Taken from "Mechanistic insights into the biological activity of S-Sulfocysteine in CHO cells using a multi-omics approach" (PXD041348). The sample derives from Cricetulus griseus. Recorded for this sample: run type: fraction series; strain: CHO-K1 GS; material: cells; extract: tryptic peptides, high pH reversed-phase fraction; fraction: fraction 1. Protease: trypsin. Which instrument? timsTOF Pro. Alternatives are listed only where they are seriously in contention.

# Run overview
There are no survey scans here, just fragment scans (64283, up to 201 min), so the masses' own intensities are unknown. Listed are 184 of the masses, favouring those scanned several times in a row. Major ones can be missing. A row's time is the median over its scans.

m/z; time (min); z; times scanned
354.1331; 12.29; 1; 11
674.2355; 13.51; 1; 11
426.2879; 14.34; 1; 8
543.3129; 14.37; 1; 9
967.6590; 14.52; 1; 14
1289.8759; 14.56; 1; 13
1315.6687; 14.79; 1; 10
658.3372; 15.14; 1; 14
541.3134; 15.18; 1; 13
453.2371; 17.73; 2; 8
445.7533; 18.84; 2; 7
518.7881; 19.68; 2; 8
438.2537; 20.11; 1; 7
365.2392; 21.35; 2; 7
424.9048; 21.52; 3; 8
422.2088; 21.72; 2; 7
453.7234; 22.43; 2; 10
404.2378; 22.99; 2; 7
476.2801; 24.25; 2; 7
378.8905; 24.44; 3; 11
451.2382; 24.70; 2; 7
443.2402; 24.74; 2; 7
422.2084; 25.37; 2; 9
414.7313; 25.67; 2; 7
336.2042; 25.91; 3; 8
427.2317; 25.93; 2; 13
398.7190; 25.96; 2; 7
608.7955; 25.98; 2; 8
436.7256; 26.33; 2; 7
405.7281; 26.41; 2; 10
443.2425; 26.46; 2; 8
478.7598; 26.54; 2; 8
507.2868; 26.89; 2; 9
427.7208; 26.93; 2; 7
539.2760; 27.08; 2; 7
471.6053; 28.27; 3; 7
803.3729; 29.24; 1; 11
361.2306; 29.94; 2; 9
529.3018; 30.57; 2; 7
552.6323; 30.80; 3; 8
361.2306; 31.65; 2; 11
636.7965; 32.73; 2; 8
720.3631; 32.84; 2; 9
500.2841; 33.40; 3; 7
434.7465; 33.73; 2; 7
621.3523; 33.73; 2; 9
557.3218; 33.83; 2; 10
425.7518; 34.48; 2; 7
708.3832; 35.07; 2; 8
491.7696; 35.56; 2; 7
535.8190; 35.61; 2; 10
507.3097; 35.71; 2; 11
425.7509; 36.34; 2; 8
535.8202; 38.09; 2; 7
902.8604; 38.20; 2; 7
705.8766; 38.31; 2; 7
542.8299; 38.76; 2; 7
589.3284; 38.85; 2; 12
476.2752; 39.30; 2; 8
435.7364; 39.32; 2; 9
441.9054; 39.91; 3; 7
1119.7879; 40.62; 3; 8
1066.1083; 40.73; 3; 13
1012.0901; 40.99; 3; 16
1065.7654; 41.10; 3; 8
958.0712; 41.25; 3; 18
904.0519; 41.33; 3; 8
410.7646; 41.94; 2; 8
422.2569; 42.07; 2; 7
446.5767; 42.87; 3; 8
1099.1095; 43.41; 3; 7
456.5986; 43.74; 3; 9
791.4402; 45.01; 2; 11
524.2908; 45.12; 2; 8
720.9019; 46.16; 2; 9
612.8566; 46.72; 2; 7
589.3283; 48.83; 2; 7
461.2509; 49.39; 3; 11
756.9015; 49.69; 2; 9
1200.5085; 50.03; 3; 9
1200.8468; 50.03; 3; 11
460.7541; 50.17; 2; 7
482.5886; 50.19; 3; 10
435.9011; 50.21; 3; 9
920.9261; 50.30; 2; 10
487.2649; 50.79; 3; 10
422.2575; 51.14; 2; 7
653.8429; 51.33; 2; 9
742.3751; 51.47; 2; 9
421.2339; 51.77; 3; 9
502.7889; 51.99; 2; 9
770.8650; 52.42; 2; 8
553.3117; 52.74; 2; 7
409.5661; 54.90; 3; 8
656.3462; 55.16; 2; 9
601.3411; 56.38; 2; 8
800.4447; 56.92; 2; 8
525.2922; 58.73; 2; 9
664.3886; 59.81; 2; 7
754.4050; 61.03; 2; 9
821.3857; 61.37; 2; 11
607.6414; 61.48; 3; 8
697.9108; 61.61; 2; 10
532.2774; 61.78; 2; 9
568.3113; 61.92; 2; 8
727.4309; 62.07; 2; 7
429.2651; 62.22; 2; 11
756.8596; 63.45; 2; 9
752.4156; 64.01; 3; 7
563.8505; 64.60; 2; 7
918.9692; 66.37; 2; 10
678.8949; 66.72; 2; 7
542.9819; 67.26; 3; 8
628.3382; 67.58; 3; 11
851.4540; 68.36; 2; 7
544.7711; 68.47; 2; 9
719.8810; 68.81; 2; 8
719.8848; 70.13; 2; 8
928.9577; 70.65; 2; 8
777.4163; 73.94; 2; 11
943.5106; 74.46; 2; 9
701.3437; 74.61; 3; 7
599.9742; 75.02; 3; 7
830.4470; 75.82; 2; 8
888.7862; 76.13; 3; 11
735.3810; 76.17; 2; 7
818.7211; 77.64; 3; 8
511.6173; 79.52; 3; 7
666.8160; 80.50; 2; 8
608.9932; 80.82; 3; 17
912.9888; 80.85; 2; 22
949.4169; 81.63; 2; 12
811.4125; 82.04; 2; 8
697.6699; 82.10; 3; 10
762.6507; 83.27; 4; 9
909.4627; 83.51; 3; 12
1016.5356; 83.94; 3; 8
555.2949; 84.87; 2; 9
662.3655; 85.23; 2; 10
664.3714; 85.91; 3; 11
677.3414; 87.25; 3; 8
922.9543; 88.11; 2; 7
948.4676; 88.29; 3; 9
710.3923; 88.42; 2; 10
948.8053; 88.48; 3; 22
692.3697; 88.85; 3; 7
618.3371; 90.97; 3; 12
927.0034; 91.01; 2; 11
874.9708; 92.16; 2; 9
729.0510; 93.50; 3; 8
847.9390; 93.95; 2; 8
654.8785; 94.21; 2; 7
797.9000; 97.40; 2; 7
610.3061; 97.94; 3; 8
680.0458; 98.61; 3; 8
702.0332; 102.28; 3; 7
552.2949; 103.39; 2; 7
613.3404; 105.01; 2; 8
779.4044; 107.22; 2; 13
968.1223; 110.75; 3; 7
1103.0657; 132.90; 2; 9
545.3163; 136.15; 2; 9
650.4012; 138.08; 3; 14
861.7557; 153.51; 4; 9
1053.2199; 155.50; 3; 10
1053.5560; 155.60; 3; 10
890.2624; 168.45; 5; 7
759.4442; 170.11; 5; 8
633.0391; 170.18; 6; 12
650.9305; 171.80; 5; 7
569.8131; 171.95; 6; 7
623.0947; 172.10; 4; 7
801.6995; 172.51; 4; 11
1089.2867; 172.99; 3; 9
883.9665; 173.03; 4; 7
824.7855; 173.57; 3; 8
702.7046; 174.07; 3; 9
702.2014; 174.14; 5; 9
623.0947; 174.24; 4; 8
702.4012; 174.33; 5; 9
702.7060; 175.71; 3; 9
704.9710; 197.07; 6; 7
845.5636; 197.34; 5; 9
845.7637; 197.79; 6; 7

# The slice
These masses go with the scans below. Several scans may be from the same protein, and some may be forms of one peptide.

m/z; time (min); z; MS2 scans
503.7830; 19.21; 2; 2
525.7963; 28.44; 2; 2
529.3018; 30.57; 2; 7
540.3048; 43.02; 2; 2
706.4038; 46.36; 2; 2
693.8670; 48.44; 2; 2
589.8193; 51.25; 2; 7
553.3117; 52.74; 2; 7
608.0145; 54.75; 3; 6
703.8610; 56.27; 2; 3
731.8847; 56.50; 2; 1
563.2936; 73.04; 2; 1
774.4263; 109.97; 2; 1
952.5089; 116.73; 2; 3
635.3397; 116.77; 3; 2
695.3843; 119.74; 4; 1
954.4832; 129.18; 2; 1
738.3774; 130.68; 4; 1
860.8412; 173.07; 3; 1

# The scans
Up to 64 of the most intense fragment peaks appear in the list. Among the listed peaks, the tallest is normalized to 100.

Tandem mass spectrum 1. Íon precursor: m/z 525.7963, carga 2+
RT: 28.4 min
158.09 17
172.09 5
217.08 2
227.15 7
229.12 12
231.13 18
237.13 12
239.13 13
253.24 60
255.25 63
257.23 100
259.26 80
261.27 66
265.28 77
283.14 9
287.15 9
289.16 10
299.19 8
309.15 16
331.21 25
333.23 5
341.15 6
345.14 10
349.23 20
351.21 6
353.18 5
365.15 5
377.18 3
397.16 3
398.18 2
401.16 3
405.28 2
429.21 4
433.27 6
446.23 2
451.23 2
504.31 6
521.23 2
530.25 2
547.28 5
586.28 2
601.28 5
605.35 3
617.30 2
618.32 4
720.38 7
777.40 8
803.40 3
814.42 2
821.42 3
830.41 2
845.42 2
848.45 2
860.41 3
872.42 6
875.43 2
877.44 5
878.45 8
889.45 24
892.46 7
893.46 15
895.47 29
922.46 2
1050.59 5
Sequence: [+304.2071]-QATDGVR
ID confidence: 0.90
Annotated peaks: 158.09 [y1-NH3]; 331.21 [y3]; 405.28 [a1]; 429.21 [y4-NH3]; 433.27 [b1]; 446.23 [y4]; 504.31 [b2]; 530.25 [y5-NH3]; 547.28 [y5]; 601.28 [y6-NH3]; 605.35 [b3]; 618.32 [y6]; 720.38 [b4]; 777.40 [b5]

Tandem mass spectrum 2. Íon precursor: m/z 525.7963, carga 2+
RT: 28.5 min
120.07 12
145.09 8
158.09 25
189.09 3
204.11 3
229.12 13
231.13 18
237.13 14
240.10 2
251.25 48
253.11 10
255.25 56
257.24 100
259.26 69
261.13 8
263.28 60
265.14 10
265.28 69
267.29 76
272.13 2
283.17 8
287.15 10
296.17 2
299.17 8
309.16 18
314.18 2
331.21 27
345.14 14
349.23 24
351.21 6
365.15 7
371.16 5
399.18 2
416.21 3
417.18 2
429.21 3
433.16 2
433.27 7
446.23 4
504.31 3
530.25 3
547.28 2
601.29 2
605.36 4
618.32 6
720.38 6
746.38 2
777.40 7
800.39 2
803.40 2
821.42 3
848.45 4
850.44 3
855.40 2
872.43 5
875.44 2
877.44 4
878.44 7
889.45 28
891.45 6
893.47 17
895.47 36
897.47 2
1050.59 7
Same precursor as scan 1 and at about the same time. Shared peaks include that scan's b2, b3, b4, b5, y3, y4, y5 and y6.
Sequence: [+304.2071]-QATDGVR
ID confidence: 0.90
Annotated peaks: 158.09 [y1-NH3]; 265.14 [y5-H2O++]; 314.18 [y3-NH3]; 331.21 [y3]; 429.21 [y4-NH3]; 433.27 [b1]; 446.23 [y4]; 504.31 [b2]; 530.25 [y5-NH3]; 547.28 [y5]; 601.29 [y6-NH3]; 605.36 [b3]; 618.32 [y6]; 720.38 [b4]; 777.40 [b5]; 1050.59 [precursor]

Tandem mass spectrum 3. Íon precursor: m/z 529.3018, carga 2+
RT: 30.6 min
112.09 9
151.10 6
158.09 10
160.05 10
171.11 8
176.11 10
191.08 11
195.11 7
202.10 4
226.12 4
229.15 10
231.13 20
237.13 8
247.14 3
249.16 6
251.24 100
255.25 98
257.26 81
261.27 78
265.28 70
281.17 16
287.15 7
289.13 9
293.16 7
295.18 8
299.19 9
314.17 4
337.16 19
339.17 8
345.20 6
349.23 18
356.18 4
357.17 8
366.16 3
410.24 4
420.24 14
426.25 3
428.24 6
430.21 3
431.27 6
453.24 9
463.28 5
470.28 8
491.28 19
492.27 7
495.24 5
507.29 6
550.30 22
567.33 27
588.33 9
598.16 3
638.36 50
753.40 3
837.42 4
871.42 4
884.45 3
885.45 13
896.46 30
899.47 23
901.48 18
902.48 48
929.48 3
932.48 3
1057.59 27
Sequence: [+304.2071]-DAPPPTR
ID confidence: 0.90
Annotated peaks: 112.09 [R-NH3 immonium]; 158.09 [y1-NH3]; 420.24 [b1]; 453.24 [y4-NH3]; 463.28 [a2]; 470.28 [y4]; 491.28 [b2]; 550.30 [y5-NH3]; 567.33 [y5]; 588.33 [b3]; 638.36 [y6]; 1057.59 [precursor]

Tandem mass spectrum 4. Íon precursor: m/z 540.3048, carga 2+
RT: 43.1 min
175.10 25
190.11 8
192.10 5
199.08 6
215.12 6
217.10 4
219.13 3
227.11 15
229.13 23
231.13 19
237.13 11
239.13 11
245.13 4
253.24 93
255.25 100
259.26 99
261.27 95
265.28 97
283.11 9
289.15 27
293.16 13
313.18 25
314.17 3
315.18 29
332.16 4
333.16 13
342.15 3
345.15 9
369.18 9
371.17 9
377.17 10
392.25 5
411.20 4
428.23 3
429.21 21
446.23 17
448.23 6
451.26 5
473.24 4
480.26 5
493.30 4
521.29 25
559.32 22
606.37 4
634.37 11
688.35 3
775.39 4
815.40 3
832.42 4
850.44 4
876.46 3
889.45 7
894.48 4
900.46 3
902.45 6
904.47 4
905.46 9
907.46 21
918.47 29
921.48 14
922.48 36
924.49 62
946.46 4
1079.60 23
Sequence: [+304.2071]-SELPSSR
ID confidence: 0.90
Annotated peaks: 245.13 [y2-NH3]; 332.16 [y3-NH3]; 392.25 [b1]; 428.23 [y4-H2O]; 429.21 [y4-NH3]; 446.23 [y4]; 493.30 [a2]; 521.29 [b2]; 559.32 [y5]; 606.37 [a3]; 634.37 [b3]; 688.35 [y6]; 1079.60 [precursor]

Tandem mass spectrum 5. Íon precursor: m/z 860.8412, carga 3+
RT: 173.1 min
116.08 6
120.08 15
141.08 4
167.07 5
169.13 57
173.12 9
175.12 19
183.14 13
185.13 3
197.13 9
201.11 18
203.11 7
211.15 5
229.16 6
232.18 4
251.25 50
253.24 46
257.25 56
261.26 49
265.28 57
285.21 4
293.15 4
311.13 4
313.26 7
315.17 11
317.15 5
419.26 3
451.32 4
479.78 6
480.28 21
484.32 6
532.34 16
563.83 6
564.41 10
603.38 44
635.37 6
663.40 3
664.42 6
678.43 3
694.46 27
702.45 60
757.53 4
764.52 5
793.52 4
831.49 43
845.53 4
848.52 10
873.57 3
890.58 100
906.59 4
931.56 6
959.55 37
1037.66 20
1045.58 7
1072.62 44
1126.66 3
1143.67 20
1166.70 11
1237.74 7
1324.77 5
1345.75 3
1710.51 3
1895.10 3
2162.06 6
Sequence: [+304.2071]-NLAVEQLALSAEFPVPLPVLR
ID confidence: 0.99
Annotated peaks: 120.08 [F immonium]; 169.13 [internal PV-CO]; 175.12 [y1]; 185.13 [internal LA]; 197.13 [internal PV]; 211.15 [internal PL]; 419.26 [b1]; 484.32 [y4]; 532.34 [b2]; 603.38 [b3]; 694.46 [y6]; 702.45 [b4]; 793.52 [y7]; 831.49 [b5]; 873.57 [y8-NH3]; 890.58 [y8]; 931.56 [a6]; 959.55 [b6]; 1037.66 [y9]; 1072.62 [b7]; 1126.66 [b8-NH3]; 1143.67 [b8]; 1166.70 [y10]; 1237.74 [y11]; 1324.77 [y12]

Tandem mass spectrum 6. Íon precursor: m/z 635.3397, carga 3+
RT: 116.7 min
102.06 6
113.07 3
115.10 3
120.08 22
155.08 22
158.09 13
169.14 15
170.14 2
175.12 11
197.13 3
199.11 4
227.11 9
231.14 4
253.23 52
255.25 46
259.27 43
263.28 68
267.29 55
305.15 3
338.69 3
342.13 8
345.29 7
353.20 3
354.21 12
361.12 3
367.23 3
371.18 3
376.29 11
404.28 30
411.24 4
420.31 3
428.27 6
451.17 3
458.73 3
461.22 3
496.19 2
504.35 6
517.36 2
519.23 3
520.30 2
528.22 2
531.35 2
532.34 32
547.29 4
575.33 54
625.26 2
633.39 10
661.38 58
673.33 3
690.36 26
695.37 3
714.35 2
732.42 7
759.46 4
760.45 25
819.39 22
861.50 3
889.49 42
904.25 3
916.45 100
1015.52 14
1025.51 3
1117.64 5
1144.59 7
Sequence: [+304.2071]-VQEVEVPEDFGPVR
ID confidence: 0.99
Annotated peaks: 120.08 [F immonium]; 158.09 [y1-NH3]; 175.12 [y1]; 354.21 [y3-NH3]; 376.29 [a1]; 404.28 [b1]; 411.24 [y4-NH3]; 458.73 [y8++]; 504.35 [a2]; 532.34 [b2]; 575.33 [y5]; 633.39 [a3]; 661.38 [b3]; 673.33 [y6-NH3]; 690.36 [y6]; 760.45 [b4]; 819.39 [y7]; 861.50 [a5]; 889.49 [b5]; 916.45 [y8]; 1015.52 [y9]

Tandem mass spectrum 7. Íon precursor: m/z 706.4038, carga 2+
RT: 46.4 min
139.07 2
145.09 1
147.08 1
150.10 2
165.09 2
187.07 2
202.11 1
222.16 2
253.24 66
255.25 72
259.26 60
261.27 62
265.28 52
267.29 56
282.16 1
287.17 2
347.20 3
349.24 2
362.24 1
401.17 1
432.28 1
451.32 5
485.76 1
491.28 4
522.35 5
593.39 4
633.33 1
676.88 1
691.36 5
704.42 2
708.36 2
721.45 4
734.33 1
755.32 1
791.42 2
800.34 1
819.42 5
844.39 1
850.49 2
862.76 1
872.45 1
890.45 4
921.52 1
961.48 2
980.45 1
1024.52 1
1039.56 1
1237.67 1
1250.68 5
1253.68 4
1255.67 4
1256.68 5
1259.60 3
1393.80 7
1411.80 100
Sequence: [+304.2071]-GEAEQAAK[+304.2071]
ID confidence: 0.90
Annotated peaks: 451.32 [y1]; 491.28 [b2]; 522.35 [y2]; 593.39 [y3]; 691.36 [b4]; 704.42 [y4-NH3]; 721.45 [y4]; 791.42 [a5]; 819.42 [b5]; 850.49 [y5]; 872.45 [b6-H2O]; 890.45 [b6]; 921.52 [y6]; 961.48 [b7]; 1411.80 [precursor]

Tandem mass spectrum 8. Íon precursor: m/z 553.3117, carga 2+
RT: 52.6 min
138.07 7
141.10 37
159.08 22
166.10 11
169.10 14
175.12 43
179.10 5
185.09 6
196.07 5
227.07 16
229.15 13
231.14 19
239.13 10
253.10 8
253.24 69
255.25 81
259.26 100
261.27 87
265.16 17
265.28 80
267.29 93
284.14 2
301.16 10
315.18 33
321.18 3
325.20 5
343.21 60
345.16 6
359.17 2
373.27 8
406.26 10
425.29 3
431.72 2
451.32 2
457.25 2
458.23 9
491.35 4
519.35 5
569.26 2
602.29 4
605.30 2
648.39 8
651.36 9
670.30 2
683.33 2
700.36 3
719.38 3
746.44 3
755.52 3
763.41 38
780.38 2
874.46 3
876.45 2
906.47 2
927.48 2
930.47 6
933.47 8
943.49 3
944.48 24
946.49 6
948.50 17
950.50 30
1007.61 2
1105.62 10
Sequence: [+304.2071]-TIEDPAR
ID confidence: 0.95
Annotated peaks: 175.12 [y1]; 325.20 [y3-H2O]; 343.21 [y3]; 406.26 [b1]; 458.23 [y4]; 491.35 [a2]; 519.35 [b2]; 569.26 [y5-H2O]; 648.39 [b3]; 683.33 [y6-NH3]; 700.36 [y6]; 763.41 [b4]; 1105.62 [precursor]

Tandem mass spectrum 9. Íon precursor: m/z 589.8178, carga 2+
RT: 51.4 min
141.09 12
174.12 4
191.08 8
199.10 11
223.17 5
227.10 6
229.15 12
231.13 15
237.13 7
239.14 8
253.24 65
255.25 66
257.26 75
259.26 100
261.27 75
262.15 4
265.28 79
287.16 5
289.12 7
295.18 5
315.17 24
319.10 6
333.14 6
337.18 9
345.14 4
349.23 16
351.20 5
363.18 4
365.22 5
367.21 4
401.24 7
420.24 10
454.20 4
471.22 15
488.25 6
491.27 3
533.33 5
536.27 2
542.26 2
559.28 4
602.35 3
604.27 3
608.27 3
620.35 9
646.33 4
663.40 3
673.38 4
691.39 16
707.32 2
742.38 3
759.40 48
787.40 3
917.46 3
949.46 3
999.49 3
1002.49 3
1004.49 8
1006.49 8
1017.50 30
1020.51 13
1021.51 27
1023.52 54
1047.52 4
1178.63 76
Sequence: [+304.2071]-DISAPESR
ID confidence: 0.90
Annotated peaks: 262.15 [y2]; 420.24 [b1]; 471.22 [y4-NH3]; 488.25 [y4]; 533.33 [b2]; 542.26 [y5-NH3]; 559.28 [y5]; 602.35 [b3-H2O]; 620.35 [b3]; 646.33 [y6]; 673.38 [b4-H2O]; 691.39 [b4]; 742.38 [y7-NH3]; 759.40 [y7]; 1178.63 [precursor]

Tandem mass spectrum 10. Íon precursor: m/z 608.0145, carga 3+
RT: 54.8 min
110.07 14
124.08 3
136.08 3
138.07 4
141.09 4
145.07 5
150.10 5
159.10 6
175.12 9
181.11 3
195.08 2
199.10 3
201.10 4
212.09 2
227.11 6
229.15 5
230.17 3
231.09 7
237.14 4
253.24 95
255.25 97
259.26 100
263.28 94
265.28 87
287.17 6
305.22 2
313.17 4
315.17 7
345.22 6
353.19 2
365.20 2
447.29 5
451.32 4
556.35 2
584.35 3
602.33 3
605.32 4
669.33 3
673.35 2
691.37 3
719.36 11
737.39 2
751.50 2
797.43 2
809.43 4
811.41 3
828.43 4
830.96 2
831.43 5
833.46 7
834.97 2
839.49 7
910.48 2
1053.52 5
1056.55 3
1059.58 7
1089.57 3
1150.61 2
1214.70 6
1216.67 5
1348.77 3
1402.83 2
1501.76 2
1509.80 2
Sequence: [+304.2071]-DAAK[+304.2071]PEQVEAR
ID confidence: 0.90
Annotated peaks: 175.12 [y1]; 305.22 [whole tag]; 602.33 [y5]; 828.43 [y7]; 1348.77 [b7]

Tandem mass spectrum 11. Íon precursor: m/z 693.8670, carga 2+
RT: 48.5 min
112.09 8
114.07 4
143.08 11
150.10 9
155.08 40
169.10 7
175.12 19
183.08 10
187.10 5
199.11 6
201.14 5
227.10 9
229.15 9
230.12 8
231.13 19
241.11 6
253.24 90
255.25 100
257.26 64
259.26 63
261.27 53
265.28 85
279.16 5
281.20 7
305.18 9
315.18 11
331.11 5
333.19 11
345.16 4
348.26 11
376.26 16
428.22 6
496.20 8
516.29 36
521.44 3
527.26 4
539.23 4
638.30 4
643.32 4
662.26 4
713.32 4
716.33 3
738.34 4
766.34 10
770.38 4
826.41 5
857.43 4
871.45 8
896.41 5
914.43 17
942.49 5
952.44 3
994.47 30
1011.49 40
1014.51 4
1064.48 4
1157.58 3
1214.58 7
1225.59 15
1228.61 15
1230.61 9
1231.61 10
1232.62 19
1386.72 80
Sequence: [+304.2071]-APGPEDAAQAR
ID confidence: 0.90
Annotated peaks: 112.09 [R-NH3 immonium]; 348.26 [a1]; 376.26 [b1]; 428.22 [y4-NH3]; 516.29 [y5]; 871.45 [b6]; 896.41 [y9-H2O]; 914.43 [y9]; 942.49 [b7]; 994.47 [y10-NH3]; 1011.49 [y10]

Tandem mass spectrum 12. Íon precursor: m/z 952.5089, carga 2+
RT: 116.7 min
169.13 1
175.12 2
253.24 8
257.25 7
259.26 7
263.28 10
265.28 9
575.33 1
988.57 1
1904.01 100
Sequence: [+304.2071]-VQEVEVPEDFGPVR
ID confidence: 0.60
Close rivals: something else (prob. 0.40)
Annotated peaks: 175.12 [y1]; 575.33 [y5]; 988.57 [b6]; 1904.01 [precursor]

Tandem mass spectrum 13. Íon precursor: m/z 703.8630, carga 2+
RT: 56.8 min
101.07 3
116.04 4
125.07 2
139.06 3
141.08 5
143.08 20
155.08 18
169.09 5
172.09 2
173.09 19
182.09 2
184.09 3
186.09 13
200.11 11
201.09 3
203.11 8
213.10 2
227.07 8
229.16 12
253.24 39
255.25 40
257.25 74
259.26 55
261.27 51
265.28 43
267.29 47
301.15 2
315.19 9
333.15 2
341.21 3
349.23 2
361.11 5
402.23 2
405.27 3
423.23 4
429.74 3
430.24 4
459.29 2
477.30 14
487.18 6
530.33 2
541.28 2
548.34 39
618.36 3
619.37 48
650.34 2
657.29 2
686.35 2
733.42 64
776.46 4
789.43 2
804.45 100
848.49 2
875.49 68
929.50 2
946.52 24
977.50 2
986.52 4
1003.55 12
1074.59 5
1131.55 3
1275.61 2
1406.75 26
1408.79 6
Sequence: [+304.2071]-TAAANAAAGAAEN
ID confidence: 0.99
Annotated peaks: 459.29 [b2-H2O]; 477.30 [b2]; 548.34 [b3]; 619.37 [b4]; 657.29 [y8-NH3]; 733.42 [b5]; 776.46 [a6]; 804.45 [b6]; 875.49 [b7]; 929.50 [b8-NH3]; 946.52 [b8]; 986.52 [b9-NH3]; 1003.55 [b9]; 1074.59 [b10]

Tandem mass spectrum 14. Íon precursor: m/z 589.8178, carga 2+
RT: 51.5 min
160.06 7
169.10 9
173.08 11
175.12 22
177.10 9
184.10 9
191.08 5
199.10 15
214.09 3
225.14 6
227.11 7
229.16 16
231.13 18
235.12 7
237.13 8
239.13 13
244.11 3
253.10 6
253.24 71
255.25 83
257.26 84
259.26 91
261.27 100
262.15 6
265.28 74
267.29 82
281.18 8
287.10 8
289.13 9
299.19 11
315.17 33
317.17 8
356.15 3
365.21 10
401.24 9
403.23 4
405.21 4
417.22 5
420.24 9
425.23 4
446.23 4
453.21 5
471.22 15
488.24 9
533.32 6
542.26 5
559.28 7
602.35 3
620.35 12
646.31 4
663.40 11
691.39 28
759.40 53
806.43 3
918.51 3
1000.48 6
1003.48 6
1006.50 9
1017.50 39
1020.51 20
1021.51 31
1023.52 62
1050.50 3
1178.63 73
The same precursor as scan 9 and at about the same time. Shared peaks include scan 9's b1, b2, b3, b4, y2, y4, y5 and y7.
Sequence: [+304.2071]-DISAPESR
ID confidence: 0.90
Annotated peaks: 175.12 [y1]; 262.15 [y2]; 420.24 [b1]; 471.22 [y4-NH3]; 488.24 [y4]; 533.32 [b2]; 542.26 [y5-NH3]; 559.28 [y5]; 602.35 [b3-H2O]; 620.35 [b3]; 646.31 [y6]; 663.40 [a4]; 691.39 [b4]; 759.40 [y7]; 1178.63 [precursor]

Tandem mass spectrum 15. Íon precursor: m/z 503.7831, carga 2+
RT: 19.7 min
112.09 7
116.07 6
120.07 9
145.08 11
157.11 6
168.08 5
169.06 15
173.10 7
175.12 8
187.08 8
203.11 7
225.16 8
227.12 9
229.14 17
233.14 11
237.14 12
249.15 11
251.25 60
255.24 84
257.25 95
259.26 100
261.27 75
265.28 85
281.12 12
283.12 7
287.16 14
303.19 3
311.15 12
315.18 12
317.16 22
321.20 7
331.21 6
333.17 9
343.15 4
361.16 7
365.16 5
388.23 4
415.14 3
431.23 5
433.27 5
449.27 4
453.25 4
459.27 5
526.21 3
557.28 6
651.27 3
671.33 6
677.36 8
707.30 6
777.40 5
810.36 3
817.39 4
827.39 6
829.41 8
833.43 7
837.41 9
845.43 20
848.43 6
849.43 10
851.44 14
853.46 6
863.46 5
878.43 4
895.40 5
Sequence: [+304.2071]-QGEGGVR
ID confidence: 0.90
Annotated peaks: 157.11 [y1-H2O]; 175.12 [y1]; 331.21 [y3]; 388.23 [y4]; 433.27 [b1]

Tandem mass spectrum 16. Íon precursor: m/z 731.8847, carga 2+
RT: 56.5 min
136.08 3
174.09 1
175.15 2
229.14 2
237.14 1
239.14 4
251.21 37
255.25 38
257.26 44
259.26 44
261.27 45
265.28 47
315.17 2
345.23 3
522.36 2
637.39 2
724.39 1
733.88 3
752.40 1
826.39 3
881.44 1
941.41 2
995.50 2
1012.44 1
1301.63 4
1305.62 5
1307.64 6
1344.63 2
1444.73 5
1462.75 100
Sequence: [+304.2071]-YNEDDAK[+304.2071]
ID confidence: 0.90
Annotated peaks: 136.08 [Y immonium]; 522.36 [y2]; 637.39 [y3]; 752.40 [y4]; 826.39 [b4]; 881.44 [y5]; 941.41 [b5]; 995.50 [y6]; 1012.44 [b6]

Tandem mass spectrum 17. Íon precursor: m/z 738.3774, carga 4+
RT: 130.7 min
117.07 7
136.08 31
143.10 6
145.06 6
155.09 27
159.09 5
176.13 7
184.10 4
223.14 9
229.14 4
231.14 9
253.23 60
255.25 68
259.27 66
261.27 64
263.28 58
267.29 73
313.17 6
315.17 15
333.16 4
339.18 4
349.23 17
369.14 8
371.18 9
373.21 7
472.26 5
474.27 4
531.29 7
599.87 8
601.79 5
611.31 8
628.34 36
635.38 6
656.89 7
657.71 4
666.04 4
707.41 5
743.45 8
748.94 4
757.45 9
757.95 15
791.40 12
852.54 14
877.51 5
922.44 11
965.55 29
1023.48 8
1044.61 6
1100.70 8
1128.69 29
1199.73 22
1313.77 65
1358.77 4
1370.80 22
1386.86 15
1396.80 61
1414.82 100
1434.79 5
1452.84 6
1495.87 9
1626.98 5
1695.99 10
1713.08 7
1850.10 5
Sequence: unidentified

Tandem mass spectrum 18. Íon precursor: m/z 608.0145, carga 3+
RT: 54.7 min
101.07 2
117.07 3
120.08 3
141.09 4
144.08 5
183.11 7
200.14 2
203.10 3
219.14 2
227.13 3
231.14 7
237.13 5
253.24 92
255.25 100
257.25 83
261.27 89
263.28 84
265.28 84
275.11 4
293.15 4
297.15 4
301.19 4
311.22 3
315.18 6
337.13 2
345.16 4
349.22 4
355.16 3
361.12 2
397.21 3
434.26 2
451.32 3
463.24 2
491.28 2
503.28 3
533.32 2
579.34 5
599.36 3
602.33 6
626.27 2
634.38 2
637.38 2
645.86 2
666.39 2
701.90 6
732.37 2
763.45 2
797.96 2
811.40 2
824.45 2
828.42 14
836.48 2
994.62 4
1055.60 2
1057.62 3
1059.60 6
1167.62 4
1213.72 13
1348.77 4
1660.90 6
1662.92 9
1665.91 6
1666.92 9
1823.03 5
Same precursor as scan 10 and at about the same time. Shared peaks include that scan's b7, y5 and y7.
Sequence: [+304.2071]-DAAK[+304.2071]PEQVEAR
ID confidence: 0.90
Annotated peaks: 293.15 [y5-NH3++]; 491.28 [b2]; 602.33 [y5]; 666.39 [y9++]; 701.90 [y10++]; 811.40 [y7-NH3]; 824.45 [b10++]; 828.42 [y7]; 994.62 [b4]; 1348.77 [b7]

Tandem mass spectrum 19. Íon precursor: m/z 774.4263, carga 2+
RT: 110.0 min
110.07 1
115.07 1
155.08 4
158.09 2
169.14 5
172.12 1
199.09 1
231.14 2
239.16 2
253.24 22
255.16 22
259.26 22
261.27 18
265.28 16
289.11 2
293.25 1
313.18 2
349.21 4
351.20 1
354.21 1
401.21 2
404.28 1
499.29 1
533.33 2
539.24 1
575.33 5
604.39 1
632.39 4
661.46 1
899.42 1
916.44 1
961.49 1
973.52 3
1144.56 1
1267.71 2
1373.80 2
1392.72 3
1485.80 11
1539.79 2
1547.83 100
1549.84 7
Relative to scan 6, the neutral mass is about 356.16 Da lighter. Recurring here: that scan's b1, y5 and y8. Shifted by that mass: scan 6's b5 to 533.33 (b2 here).
Sequence: [+304.2071]-VEVPEDFGPVR
ID confidence: 0.60
Close rivals: something else (prob. 0.40)
Annotated peaks: 158.09 [y1-NH3]; 354.21 [y3-NH3]; 404.28 [b1]; 533.33 [b2]; 575.33 [y5]; 604.39 [a3]; 632.39 [b3]; 899.42 [y8-NH3]; 916.44 [y8]; 973.52 [b6]; 1144.56 [y10]; 1547.83 [precursor]

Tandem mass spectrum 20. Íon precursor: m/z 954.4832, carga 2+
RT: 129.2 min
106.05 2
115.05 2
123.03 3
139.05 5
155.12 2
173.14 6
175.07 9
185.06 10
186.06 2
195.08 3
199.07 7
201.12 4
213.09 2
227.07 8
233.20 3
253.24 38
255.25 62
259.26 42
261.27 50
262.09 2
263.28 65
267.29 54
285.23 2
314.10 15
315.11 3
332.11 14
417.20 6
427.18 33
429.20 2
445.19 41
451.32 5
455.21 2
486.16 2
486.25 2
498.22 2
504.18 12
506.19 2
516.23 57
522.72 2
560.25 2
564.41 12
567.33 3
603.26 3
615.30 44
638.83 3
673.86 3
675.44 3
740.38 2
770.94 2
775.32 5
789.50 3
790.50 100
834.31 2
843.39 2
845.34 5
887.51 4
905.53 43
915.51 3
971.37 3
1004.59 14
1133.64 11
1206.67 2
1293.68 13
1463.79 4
Sequence: [+42.0106]-SDSLAVC[+57.0215]EVDPELK[+304.2071]
ID confidence: 0.99
Annotated peaks: 201.12 [internal SL]; 227.07 [b2-H2O]; 314.10 [b3-H2O]; 332.11 [b3]; 417.20 [a4]; 427.18 [b4-H2O]; 445.19 [b4]; 451.32 [y1]; 455.21 [internal DPEL]; 498.22 [b5-H2O]; 504.18 [internal C[+57.0215]EVD]; 516.23 [b5]; 564.41 [y2]; 567.33 [y7++]; 615.30 [b6]; 638.83 [y8-NH3++]; 675.44 [y3-H2O]; 775.32 [b7]; 790.50 [y4]; 887.51 [y5-H2O]; 905.53 [y5]; 1004.59 [y6]; 1133.64 [y7]; 1293.68 [y8]; 1463.79 [y10]

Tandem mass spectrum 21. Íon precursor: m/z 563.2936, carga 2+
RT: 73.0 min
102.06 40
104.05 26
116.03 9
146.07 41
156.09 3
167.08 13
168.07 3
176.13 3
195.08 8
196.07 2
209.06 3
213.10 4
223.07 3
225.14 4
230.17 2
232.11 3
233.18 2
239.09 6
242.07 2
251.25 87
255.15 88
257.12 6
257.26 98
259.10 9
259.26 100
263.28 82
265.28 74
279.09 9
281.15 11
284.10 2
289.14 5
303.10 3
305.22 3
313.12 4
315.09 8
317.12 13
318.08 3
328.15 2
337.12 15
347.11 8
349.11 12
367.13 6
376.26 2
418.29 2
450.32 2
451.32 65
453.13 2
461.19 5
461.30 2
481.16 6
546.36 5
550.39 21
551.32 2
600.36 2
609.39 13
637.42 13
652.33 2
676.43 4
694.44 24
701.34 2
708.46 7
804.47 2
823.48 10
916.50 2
Sequence: [+42.0106]-MEEGSVK[+304.2071]
ID confidence: 0.85
Close rivals: something else (prob. 0.15)
Annotated peaks: 102.06 [E immonium]; 104.05 [M immonium]; 146.07 [a1]; 303.10 [b2]; 305.22 [whole tag]; 451.32 [y1]; 550.39 [y2]; 637.42 [y3]; 676.43 [y4-H2O]; 694.44 [y4]; 823.48 [y5]

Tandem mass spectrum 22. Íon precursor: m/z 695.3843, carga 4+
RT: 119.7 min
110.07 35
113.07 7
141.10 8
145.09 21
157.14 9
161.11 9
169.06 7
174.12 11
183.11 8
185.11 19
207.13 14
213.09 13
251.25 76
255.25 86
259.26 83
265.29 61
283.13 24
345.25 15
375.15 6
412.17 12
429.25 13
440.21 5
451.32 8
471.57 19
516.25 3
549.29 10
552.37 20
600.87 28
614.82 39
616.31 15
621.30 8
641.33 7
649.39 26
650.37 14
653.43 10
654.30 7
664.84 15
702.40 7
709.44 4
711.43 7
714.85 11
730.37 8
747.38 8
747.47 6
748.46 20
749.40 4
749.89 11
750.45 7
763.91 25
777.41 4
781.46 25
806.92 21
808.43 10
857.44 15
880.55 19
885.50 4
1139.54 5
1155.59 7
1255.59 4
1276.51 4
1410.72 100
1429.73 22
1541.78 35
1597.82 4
Sequence: [+304.2071]-C[+57.0215]LAVHPDMVTIATGQVAGTTK[+304.2071]
ID confidence: 0.90
Annotated peaks: 110.07 [H immonium]; 451.32 [y1]; 549.29 [b7++]; 552.37 [y2]; 614.82 [b8++]; 781.46 [y5]; 806.92 [b12++]; 857.44 [b13++]; 880.55 [y6]; 885.50 [b5]; 1155.59 [b20-H2O++]; 1410.72 [b10-H2O]

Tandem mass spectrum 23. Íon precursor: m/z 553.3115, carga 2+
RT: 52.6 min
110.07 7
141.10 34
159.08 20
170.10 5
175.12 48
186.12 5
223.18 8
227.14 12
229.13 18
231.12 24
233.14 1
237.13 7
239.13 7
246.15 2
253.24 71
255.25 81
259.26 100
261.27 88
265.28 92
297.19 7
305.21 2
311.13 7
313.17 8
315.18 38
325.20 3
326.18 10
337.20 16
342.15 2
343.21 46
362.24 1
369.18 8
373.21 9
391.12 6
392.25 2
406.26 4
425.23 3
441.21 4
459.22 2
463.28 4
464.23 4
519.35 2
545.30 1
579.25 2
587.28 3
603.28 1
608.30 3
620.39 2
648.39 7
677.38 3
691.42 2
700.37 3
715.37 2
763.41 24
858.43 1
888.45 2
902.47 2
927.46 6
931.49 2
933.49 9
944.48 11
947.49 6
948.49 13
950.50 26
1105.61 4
The same precursor as scan 8 and at about the same time. Recurring here: that scan's b1, b2, b3, b4, y1, y3 and y6.
Sequence: [+304.2071]-TIEDPAR
ID confidence: 0.98
Annotated peaks: 175.12 [y1]; 229.13 [y2-NH3]; 305.21 [whole tag]; 325.20 [y3-H2O]; 326.18 [y3-NH3]; 343.21 [y3]; 406.26 [b1]; 441.21 [y4-NH3]; 519.35 [b2]; 587.28 [y5]; 620.39 [a3]; 648.39 [b3]; 700.37 [y6]; 763.41 [b4]; 1105.61 [precursor]

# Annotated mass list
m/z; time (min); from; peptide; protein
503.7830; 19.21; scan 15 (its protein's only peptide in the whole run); [+304.2071]-QGEGGVR; CCHC-type domain-containing protein (A0A8C2LWM3) (rests on one peptide)
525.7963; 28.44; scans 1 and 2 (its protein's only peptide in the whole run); [+304.2071]-QATDGVR; Ostf1 (rests on one peptide)
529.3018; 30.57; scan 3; [+304.2071]-DAPPPTR; Snrnp70
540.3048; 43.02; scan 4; [+304.2071]-SELPSSR; Eml2
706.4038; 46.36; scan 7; [+304.2071]-GEAEQAAK[+304.2071]; Il1rap
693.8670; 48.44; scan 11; [+304.2071]-APGPEDAAQAR; Egln1
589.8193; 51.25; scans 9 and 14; [+304.2071]-DISAPESR; Mrpl44
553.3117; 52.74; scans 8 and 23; [+304.2071]-TIEDPAR; Eml2
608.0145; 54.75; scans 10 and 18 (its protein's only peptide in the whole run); [+304.2071]-DAAK[+304.2071]PEQVEAR; Perilipin (A0A061I1Y6) (rests on one peptide)
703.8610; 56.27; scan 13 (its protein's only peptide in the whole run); [+304.2071]-TAAANAAAGAAEN; Scamp3 (rests on one peptide)
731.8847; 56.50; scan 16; [+304.2071]-YNEDDAK[+304.2071]; Arih1
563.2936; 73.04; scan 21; [+42.0106]-MEEGSVK[+304.2071]; Eml2
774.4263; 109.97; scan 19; [+304.2071]-VEVPEDFGPVR (uncertain); Eml2, if the peptide is right
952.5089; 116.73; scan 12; [+304.2071]-VQEVEVPEDFGPVR (uncertain); Eml2, if the peptide is right
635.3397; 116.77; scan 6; [+304.2071]-VQEVEVPEDFGPVR; Eml2
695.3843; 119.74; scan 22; [+304.2071]-C[+57.0215]LAVHPDMVTIATGQVAGTTK[+304.2071]; Eml2
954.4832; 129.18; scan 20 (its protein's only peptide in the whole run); [+42.0106]-SDSLAVC[+57.0215]EVDPELK[+304.2071]; Leucine-rich repeat and fibronectin type III domain-containing protein 1 (G3HJC9) (rests on one peptide)
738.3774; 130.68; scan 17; not assigned; -
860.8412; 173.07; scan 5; [+304.2071]-NLAVEQLALSAEFPVPLPVLR; Mrpl44

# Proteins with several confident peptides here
- Scans 4, 6, 8, 21, 22 and 23: 5 peptides of Echinoderm microtubule-associated protein-like 2 isoform X2 (Eml2, A0A9J7K9H7). These scans cover residues 162-168, 194-200, 256-276, 474-487 and 562-568 of its 795 residues. Scans 12 and 19 may belong here too.
- Scans 5, 9 and 14: 2 peptides of Large ribosomal subunit protein mL44 (Mrpl44, A0A9J7FBV4). These scans cover residues 172-192 and 249-256 of its 332 residues.